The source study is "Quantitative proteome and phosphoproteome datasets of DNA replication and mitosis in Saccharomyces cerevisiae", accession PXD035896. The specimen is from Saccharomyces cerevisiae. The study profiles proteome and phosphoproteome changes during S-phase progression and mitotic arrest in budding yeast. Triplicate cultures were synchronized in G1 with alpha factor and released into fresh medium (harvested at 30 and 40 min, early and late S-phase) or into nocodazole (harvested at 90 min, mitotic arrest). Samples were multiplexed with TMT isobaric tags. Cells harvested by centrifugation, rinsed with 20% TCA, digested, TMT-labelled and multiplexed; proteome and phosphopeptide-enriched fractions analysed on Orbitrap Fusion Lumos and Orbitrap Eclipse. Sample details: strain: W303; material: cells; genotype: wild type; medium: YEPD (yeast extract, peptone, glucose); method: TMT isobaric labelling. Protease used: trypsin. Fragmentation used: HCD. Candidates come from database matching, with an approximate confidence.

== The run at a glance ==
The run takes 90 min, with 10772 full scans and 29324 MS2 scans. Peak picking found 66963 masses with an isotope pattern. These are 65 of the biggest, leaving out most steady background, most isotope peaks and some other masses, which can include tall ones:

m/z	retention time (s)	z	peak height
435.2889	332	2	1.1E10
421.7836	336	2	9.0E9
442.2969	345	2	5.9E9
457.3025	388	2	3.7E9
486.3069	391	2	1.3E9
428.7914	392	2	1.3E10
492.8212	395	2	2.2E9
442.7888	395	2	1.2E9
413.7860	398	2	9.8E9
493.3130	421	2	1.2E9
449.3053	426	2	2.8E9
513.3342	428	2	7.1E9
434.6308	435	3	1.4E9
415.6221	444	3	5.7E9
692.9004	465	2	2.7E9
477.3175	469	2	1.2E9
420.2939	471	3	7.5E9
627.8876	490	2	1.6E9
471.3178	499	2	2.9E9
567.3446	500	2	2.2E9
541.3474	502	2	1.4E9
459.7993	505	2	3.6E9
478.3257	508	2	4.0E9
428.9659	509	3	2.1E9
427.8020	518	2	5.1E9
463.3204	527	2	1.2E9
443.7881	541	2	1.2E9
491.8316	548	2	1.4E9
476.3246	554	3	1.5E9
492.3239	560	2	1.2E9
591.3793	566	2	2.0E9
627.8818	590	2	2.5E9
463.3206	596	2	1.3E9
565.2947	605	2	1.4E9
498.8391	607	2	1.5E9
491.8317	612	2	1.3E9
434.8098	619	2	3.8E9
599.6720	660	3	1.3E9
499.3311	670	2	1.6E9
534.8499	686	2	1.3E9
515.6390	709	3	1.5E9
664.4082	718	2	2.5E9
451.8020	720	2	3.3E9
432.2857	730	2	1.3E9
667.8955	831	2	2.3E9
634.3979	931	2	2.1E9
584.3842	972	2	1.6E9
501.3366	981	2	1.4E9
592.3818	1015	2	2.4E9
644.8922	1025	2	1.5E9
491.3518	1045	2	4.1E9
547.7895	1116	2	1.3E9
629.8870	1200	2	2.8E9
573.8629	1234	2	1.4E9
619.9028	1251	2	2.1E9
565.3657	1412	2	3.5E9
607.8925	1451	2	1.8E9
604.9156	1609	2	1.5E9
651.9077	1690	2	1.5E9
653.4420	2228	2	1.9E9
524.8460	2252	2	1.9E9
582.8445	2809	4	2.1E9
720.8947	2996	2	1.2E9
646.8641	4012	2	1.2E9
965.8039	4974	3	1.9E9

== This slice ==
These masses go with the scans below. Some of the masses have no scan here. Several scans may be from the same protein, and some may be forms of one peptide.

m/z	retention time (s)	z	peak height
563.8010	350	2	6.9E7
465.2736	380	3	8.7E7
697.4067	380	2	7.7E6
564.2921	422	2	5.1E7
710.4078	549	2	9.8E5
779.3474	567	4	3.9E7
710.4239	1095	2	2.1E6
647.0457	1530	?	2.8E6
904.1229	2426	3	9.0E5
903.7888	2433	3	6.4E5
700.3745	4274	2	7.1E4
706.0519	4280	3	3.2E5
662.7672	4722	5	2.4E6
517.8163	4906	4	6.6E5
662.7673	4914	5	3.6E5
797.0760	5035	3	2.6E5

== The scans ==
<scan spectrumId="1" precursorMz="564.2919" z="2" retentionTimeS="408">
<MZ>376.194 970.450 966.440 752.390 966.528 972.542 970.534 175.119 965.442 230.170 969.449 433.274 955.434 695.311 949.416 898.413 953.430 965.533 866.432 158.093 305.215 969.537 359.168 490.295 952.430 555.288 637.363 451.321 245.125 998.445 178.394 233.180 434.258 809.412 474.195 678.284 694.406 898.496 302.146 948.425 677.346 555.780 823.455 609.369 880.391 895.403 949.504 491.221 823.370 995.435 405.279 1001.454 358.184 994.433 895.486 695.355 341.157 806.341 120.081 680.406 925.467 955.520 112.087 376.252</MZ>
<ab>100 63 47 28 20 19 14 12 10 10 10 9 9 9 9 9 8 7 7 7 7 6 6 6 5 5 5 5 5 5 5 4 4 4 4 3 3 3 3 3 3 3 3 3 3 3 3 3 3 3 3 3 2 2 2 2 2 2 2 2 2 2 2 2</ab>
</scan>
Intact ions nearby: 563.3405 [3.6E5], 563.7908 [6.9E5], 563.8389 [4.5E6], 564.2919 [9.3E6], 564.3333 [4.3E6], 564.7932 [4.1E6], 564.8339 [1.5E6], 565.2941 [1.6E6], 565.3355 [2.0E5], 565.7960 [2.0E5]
Candidates, best first: {"(tmtpro)-QGFN(deam)GGSR": "99%"}
Explained peaks:
- 112.09: R-NH3 immonium
- 120.08: F immonium
- 158.09: y1-NH3
- 175.12: y1
- 245.13: y2-NH3
- 302.15: y3-NH3
- 305.22: cleaved tag
- 358.18: y4-H2O
- 359.17: y4-NH3
- 376.19: y4
- 405.28: a1
- 433.27: b1
- 474.20: y5-NH3
- 490.30: b2
- 491.22: y5
- 555.29: parent-H2O(2+)
- 555.78: parent-NH3(2+)
- 609.37: a3
- 637.36: b3
- 678.28: y7-NH3
- 695.31: y7
- 752.39: b4
- 809.41: b5
- 866.43: b6

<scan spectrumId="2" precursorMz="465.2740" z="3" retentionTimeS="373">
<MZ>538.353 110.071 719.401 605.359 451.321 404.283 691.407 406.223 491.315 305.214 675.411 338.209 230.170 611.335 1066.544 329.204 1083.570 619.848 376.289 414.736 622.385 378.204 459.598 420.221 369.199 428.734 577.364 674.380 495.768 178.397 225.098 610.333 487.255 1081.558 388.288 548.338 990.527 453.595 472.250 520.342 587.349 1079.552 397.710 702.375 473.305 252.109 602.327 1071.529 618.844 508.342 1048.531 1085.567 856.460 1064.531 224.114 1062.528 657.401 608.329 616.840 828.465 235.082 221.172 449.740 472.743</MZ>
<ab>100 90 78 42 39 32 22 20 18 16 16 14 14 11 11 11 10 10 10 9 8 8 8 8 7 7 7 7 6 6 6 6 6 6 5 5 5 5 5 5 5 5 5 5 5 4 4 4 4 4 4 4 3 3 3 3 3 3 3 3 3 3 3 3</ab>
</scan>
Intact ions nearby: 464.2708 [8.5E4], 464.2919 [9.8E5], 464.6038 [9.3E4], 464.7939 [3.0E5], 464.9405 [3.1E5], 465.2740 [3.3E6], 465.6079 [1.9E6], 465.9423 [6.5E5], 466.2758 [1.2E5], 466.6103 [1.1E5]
Candidates, best first: {"(tmtpro)-VSNNHSK(tmtpro)": "99%"}
Explained peaks:
- 110.07: H immonium
- 224.11: int(NH-CO)
- 225.10: int(HS)
- 252.11: int(NH)
- 305.21: cleaved tag
- 329.20: y3-H2O(2+)
- 338.21: y3(2+)
- 376.29: a1
- 404.28: b1
- 420.22: b5-NH3(2+)
- 428.73: b5(2+)
- 451.32: y1
- 459.60: parent-NH3(3+)
- 472.25: b6(2+)
- 473.31: b2-H2O
- 487.26: y6-NH3(2+)
- 491.32: b2
- 495.77: y6(2+)
- 520.34: y2-H2O
- 538.35: y2
- 577.36: a3
- 587.35: b3-H2O
- 605.36: b3
- 657.40: y3-H2O
- 675.41: y3
- 691.41: a4
- 702.38: b4-NH3
- 719.40: b4
- 828.47: a5
- 856.46: b5
- 990.53: y6

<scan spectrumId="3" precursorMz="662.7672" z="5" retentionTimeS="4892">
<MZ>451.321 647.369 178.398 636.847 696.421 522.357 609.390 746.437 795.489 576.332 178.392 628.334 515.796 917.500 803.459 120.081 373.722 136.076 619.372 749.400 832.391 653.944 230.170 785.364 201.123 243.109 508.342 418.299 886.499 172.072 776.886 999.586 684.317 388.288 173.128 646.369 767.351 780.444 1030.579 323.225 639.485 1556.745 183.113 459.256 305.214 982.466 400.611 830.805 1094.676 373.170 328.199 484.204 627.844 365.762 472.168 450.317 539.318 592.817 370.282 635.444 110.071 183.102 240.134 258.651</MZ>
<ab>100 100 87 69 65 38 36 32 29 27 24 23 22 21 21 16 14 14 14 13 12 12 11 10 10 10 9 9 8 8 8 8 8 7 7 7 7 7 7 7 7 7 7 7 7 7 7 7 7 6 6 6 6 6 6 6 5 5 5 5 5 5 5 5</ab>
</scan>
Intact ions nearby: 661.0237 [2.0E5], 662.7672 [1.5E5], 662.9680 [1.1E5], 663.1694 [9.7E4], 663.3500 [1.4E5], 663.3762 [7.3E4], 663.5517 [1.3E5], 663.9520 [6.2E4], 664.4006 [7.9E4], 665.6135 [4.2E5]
Candidates, best first: {"(tmtpro)-VDGAVGNLGNAIEVTEDGSIVTVVSSAK(tmtpro)": "90%"}
Explained peaks:
- 172.07: int(GN)
- 173.13: int(VT-CO)
- 183.11: int(VT-H2O)
- 201.12: int(VT)
- 243.11: int(GNA)
- 305.21: cleaved tag
- 373.17: int(DGSI)
- 451.32: y1
- 522.36: y2
- 576.33: b3
- 609.39: y3
- 619.37: a4
- 647.37: b4
- 696.42: y4
- 746.44: b5
- 795.49: y5
- 803.46: b6
- 917.50: b7
- 1030.58: b8
- 1094.68: y8

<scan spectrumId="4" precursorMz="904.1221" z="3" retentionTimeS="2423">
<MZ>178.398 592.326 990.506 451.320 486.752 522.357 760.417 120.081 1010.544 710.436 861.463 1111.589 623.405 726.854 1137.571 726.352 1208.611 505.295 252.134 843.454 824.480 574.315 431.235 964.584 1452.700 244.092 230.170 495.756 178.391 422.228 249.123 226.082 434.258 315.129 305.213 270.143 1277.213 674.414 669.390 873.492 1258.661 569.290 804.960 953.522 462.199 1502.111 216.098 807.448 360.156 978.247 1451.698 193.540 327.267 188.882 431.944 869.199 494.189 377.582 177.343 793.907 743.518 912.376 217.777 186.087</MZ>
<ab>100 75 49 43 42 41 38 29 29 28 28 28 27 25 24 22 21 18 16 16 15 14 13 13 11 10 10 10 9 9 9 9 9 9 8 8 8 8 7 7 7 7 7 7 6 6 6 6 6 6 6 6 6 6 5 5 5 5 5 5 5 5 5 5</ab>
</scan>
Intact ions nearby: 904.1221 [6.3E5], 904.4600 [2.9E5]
Candidates, best first: {"(tmtpro)-EASPATEFANEFTGENSTAK(tmtpro) as its M+1 isotope": "99%"}
Explained peaks:
- 120.08: F immonium
- 186.09: int(AN)
- 216.10: int(NE-CO)
- 226.08: int(NE-H2O)
- 244.09: int(NE)
- 249.12: int(FT)
- 252.13: int(PAT-H2O)
- 270.14: int(PAT)
- 305.21: cleaved tag
- 315.13: int(ANE)
- 434.26: b1
- 451.32: y1
- 462.20: int(EFAN)
- 505.30: b2
- 522.36: y2
- 574.32: b3-H2O
- 592.33: b3
- 623.41: y3
- 710.44: y4
- 760.42: b5
- 807.45: y5-NH3
- 824.48: y5
- 843.45: b6-H2O
- 861.46: b6
- 953.52: y6
- 990.51: b7
- 1010.54: y7
- 1111.59: y8
- 1137.57: b8
- 1208.61: b9
- 1258.66: y9
- 1451.70: b11
- 1452.70: b11 iso1

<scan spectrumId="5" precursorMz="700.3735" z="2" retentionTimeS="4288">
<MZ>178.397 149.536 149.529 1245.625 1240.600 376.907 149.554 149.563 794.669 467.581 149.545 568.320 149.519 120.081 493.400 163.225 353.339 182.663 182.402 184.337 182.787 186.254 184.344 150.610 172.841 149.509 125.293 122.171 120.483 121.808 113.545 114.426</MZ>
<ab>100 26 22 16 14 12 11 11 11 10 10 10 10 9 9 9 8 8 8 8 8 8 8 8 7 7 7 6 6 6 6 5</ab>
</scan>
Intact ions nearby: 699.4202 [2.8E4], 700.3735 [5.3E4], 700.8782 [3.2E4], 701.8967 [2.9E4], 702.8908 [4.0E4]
Candidates, best first: no peptide assigned

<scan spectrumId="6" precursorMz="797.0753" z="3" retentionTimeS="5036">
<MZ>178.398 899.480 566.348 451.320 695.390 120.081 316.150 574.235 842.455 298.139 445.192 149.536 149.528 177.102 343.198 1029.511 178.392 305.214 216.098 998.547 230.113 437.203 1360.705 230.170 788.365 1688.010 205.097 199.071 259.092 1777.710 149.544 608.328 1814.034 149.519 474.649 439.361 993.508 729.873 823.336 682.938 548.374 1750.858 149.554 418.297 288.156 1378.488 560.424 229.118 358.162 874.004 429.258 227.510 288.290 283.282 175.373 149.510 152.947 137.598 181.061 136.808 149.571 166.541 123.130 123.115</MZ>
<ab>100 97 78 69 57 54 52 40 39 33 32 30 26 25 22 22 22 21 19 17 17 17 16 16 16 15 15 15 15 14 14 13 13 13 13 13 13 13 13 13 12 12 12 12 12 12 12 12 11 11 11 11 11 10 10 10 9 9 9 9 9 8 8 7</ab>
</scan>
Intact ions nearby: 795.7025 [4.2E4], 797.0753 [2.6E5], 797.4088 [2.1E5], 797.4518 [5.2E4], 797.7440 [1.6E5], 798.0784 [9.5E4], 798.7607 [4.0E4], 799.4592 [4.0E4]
Candidates, best first: {"(ac)-SSVEELTQLFSQVGFEDK(tmtpro)": "99%"}
Explained peaks:
- 120.08: F immonium
- 177.10: int(GF-CO)
- 199.07: b2-H2O
- 205.10: int(GF)
- 216.10: int(SQ)
- 229.12: int(VE)
- 230.11: int(TQ)
- 259.09: int(EE)
- 288.16: a3
- 298.14: b3-H2O
- 305.21: cleaved tag
- 316.15: b3
- 343.20: int(LTQ)
- 358.16: int(VEE)
- 445.19: b4
- 451.32: y1
- 566.35: y2
- 574.24: b5
- 695.39: y3
- 788.37: b7
- 842.46: y4
- 899.48: y5
- 998.55: y6
- 1029.51: b9
- 1360.71: y9

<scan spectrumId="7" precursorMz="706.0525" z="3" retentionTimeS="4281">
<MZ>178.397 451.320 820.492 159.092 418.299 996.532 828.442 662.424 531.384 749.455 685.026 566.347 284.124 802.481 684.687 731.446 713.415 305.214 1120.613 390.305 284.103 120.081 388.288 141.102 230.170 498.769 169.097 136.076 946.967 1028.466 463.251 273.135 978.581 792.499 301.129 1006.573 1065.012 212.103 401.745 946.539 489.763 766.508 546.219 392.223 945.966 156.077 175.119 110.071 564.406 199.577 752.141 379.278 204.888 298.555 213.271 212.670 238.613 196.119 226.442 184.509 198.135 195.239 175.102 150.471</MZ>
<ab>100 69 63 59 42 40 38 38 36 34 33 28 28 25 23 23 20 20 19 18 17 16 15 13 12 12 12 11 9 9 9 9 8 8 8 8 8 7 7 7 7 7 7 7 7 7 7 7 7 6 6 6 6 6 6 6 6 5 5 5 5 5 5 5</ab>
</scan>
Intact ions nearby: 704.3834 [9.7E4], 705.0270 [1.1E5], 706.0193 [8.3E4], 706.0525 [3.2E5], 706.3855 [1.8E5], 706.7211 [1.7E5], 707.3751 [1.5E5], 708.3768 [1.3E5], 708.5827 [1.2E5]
Candidates, best first: {"(tmtpro)-IIMSAWNPADFDK(tmtpro)": "99%"}
Explained peaks:
- 120.08: F immonium
- 141.10: int(PA-CO)
- 159.09: W immonium
- 169.10: int(PA)
- 212.10: int(NP)
- 273.14: int(WN-CO)
- 284.12: int(PAD)
- 301.13: int(WN)
- 305.21: cleaved tag
- 390.31: a1
- 418.30: b1
- 451.32: y1
- 489.76: y6-H2O(2+)
- 498.77: y6(2+)
- 531.38: b2
- 546.22: int(PADFD)
- 566.35: y2
- 662.42: b3
- 713.42: y3
- 731.45: b4-H2O
- 749.46: b4
- 792.50: a5
- 802.48: b5-H2O
- 820.49: b5
- 828.44: y4
- 978.58: a6
- 996.53: y6
- 1006.57: b6
- 1120.61: b7

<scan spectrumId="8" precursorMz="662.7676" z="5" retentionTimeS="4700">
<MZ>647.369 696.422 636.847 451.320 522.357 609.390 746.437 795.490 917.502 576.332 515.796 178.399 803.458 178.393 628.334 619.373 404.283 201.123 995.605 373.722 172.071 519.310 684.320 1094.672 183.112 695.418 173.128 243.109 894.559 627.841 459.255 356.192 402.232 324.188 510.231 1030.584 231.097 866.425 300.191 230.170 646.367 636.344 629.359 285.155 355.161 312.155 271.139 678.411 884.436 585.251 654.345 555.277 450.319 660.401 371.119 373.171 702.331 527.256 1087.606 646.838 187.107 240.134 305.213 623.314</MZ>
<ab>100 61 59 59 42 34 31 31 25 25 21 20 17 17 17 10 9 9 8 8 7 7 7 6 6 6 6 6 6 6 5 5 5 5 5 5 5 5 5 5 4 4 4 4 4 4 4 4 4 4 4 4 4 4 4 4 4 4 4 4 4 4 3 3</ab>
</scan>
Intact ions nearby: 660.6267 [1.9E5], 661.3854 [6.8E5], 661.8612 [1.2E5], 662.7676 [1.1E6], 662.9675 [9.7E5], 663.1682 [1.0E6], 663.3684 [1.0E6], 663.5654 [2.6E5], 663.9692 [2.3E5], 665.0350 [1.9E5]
The same precursor as scan 3, but 3 min earlier. Recurring here: scan 3's b7, b8, y1, y2, y3, y4, y5 and y8.
Candidates, best first: {"(tmtpro)-VDGAVGNLGNAIEVTEDGSIVTVVSSAK(tmtpro)": "99%"}
Explained peaks:
- 172.07: int(GN)
- 173.13: int(VT-CO)
- 183.11: int(VT-H2O)
- 187.11: int(VS)
- 201.12: int(VT)
- 231.10: int(TE)
- 243.11: int(GNA)
- 271.14: int(VGN)
- 285.16: int(GNL)
- 300.19: int(SIV)
- 305.21: cleaved tag
- 356.19: int(LGNA)
- 373.17: int(DGSI)
- 404.28: b1
- 451.32: y1
- 519.31: b2
- 522.36: y2
- 576.33: b3
- 609.39: y3
- 619.37: a4
- 629.36: b4-H2O
- 647.37: b4
- 678.41: y4-H2O
- 696.42: y4
- 746.44: b5
- 795.49: y5
- 803.46: b6
- 894.56: y6
- 917.50: b7
- 995.61: y7
- 1030.58: b8
- 1087.61: b9
- 1094.67: y8

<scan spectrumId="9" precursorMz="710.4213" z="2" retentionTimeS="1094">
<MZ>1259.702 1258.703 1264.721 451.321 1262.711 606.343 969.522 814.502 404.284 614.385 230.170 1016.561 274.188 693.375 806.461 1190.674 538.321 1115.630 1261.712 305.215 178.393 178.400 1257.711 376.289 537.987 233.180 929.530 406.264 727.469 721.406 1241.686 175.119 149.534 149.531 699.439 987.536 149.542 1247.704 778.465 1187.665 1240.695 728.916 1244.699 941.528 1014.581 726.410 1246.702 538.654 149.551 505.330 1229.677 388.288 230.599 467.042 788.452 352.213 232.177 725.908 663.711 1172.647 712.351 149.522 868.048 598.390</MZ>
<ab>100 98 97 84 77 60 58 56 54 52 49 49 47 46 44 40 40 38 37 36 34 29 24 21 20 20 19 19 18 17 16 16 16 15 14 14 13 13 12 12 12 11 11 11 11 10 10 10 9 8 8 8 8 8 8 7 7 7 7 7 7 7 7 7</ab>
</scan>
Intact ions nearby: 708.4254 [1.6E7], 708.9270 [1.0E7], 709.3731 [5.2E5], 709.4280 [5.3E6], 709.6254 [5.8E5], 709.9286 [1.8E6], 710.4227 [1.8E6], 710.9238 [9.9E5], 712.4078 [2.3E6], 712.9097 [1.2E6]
Candidates, best first: {"(tmtpro)-VSDSLYK(tmtpro)": "99%"}
Explained peaks:
- 305.22: cleaved tag
- 376.29: a1
- 404.28: b1
- 451.32: y1
- 606.34: b3
- 614.39: y2
- 693.38: b4
- 727.47: y3
- 778.47: a5
- 788.45: b5-H2O
- 806.46: b5
- 814.50: y4
- 929.53: y5
- 941.53: a6
- 969.52: b6
- 1016.56: y6

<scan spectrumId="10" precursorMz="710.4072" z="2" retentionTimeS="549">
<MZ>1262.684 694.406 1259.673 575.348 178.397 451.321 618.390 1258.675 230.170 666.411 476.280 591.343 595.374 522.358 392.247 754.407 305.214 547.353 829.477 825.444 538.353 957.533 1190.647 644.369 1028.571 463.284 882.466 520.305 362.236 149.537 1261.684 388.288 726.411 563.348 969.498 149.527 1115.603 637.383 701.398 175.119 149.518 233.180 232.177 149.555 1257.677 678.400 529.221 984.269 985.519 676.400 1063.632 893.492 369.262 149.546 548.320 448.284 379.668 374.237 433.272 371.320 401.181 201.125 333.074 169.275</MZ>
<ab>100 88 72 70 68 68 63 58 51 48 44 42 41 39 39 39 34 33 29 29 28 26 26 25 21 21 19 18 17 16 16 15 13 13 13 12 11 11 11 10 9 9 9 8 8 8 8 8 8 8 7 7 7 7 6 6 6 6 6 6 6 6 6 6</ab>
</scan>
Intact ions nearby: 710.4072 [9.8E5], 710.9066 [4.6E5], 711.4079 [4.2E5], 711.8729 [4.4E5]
Candidates, best first: {"(tmtpro)-SAGAYAGSK(tmtpro)": "99%"}
Explained peaks:
- 305.21: cleaved tag
- 392.25: b1
- 451.32: y1
- 463.28: b2
- 520.31: b3
- 538.35: y2
- 563.35: a4
- 591.34: b4
- 595.37: y3
- 666.41: y4
- 701.40: parent-H2O(2+)
- 726.41: a5
- 754.41: b5
- 825.44: b6
- 829.48: y5
- 882.47: b7
- 957.53: y7
- 969.50: b8
- 1028.57: y8

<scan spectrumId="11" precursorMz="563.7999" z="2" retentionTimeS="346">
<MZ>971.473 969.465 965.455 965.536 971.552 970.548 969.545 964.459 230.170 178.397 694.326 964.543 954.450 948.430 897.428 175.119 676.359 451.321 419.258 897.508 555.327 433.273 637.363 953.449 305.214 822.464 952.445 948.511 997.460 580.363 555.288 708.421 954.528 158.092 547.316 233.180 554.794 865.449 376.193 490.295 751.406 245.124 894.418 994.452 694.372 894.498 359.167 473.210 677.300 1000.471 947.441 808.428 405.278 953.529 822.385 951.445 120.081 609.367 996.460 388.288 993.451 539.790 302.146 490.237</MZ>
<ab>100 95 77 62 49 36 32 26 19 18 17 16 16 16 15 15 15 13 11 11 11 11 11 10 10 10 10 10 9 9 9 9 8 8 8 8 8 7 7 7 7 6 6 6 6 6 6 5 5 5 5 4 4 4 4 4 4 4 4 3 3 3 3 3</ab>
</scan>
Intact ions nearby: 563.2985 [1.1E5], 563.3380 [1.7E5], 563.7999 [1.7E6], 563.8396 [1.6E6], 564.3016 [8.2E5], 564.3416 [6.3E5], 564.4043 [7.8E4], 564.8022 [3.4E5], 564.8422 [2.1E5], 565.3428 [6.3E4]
Relative to scan 1, the neutral mass is about 0.98 Da lighter. The peaks in common include that scan's b1, b2, b3, y1 and y4. Moved by the same mass: that scan's b4 to 751.41, b5 to 808.43, b6 to 865.45, y5 to 490.24, y7 to 694.33.
Candidates, best first: {"(tmtpro)-QGFNGGSR": "99%"}
Explained peaks:
- 120.08: F immonium
- 158.09: y1-NH3
- 175.12: y1
- 245.12: y2-NH3
- 302.15: y3-NH3
- 305.21: cleaved tag
- 359.17: y4-NH3
- 376.19: y4
- 405.28: a1
- 433.27: b1
- 473.21: y5-NH3
- 490.24: y5
- 490.30: b2
- 554.79: parent-H2O(2+)
- 555.29: parent-NH3(2+)
- 609.37: a3
- 637.36: b3
- 677.30: y7-NH3
- 694.33: y7
- 751.41: b4
- 808.43: b5
- 865.45: b6

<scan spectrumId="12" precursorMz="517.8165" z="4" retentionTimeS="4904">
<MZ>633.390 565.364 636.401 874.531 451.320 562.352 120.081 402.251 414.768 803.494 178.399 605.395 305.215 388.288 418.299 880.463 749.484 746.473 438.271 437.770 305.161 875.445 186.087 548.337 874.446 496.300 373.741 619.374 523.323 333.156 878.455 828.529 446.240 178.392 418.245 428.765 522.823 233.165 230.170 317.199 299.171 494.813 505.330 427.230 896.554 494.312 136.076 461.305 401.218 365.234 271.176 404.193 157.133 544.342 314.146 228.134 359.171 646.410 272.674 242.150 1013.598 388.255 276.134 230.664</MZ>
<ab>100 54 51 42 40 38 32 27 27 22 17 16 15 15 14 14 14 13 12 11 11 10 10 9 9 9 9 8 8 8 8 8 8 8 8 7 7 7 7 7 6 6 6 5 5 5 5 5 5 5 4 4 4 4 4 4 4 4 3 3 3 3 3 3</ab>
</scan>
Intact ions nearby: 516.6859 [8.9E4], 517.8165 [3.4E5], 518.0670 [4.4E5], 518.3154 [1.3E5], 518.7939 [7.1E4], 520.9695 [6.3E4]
Candidates, best first: {"(tmtpro)-LSGALGAIGGAFLANK(tmtpro)": "99%"}
Explained peaks:
- 120.08: F immonium
- 186.09: int(AN)
- 228.13: int(IGG)
- 242.15: int(GAL)
- 276.13: int(GAF)
- 299.17: int(LAN)
- 305.22: cleaved tag
- 333.16: int(GGAF)
- 418.30: b1
- 446.24: int(FLAN)
- 451.32: y1
- 505.33: b2
- 544.34: b3-H2O
- 548.34: y2-NH3
- 562.35: b3
- 565.36: y2
- 605.40: a4
- 619.37: y3-NH3
- 633.39: b4
- 636.40: y3
- 746.47: b5
- 749.48: y4
- 803.49: b6
- 874.53: b7
- 896.55: y5

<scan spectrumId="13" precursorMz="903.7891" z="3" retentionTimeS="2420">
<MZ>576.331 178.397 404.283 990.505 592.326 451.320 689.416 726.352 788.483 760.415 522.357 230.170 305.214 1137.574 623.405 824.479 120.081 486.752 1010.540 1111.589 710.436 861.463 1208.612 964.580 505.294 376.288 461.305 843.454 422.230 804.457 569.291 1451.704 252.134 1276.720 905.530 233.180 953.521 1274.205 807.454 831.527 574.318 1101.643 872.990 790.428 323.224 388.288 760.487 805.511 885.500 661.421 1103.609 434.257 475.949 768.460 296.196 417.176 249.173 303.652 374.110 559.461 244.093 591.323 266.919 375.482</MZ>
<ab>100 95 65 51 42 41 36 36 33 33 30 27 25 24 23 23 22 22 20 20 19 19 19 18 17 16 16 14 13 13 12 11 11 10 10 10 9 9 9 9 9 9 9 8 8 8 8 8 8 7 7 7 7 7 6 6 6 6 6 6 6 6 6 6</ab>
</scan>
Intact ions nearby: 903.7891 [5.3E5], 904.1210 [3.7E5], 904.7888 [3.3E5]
Candidates, best first: {"(tmtpro)-EASPATEFANEFTGENSTAK(tmtpro)": "99%"}
Explained peaks:
- 120.08: F immonium
- 305.21: cleaved tag
- 434.26: b1
- 451.32: y1
- 505.29: b2
- 522.36: y2
- 574.32: b3-H2O
- 592.33: b3
- 623.41: y3
- 710.44: y4
- 760.42: b5
- 807.45: y5-NH3
- 824.48: y5
- 843.45: b6-H2O
- 861.46: b6
- 953.52: y6
- 990.51: b7
- 1010.54: y7
- 1111.59: y8
- 1137.57: b8
- 1208.61: b9
- 1451.70: b11

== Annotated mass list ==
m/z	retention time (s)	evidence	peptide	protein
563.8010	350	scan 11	(tmtpro)-QGFNGGSR	Conserved protein (A6ZRN2)
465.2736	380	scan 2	(tmtpro)-VSNNHSK(tmtpro)	Conserved protein (A6ZRN2)
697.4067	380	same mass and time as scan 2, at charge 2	(tmtpro)-VSNNHSK(tmtpro)	Conserved protein (A6ZRN2)
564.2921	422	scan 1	(tmtpro)-QGFN(deam)GGSR	Conserved protein (A6ZRN2)
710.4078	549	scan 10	(tmtpro)-SAGAYAGSK(tmtpro)	Conserved protein (A6ZRN2)
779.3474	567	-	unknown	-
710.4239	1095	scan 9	(tmtpro)-VSDSLYK(tmtpro)	GLN4
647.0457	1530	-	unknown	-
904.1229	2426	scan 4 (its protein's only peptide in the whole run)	(tmtpro)-EASPATEFANEFTGENSTAK(tmtpro) as its M+1 isotope	PCT1 (rests on one peptide)
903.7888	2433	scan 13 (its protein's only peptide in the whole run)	(tmtpro)-EASPATEFANEFTGENSTAK(tmtpro)	PCT1 (rests on one peptide)
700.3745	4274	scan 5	unknown	-
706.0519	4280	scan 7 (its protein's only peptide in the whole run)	(tmtpro)-IIMSAWNPADFDK(tmtpro)	CDC21 (rests on one peptide)
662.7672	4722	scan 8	(tmtpro)-VDGAVGNLGNAIEVTEDGSIVTVVSSAK(tmtpro)	RPL22B
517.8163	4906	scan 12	(tmtpro)-LSGALGAIGGAFLANK(tmtpro)	Conserved protein (A6ZRN2)
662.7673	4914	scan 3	(tmtpro)-VDGAVGNLGNAIEVTEDGSIVTVVSSAK(tmtpro)	RPL22B
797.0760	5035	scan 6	(ac)-SSVEELTQLFSQVGFEDK(tmtpro)	GLN4

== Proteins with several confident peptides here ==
- Scans 1, 2, 10, 11 and 12: 4 peptides of Conserved protein (SCY_4593, A6ZRN2). These scans cover residues 53-84 and 199-206 of its 207 residues.
- Scans 6 and 9: 2 peptides of Glutamine--tRNA ligase (GLN4, P13188). These scans cover residues 2-19 and 30-36 of its 809 residues.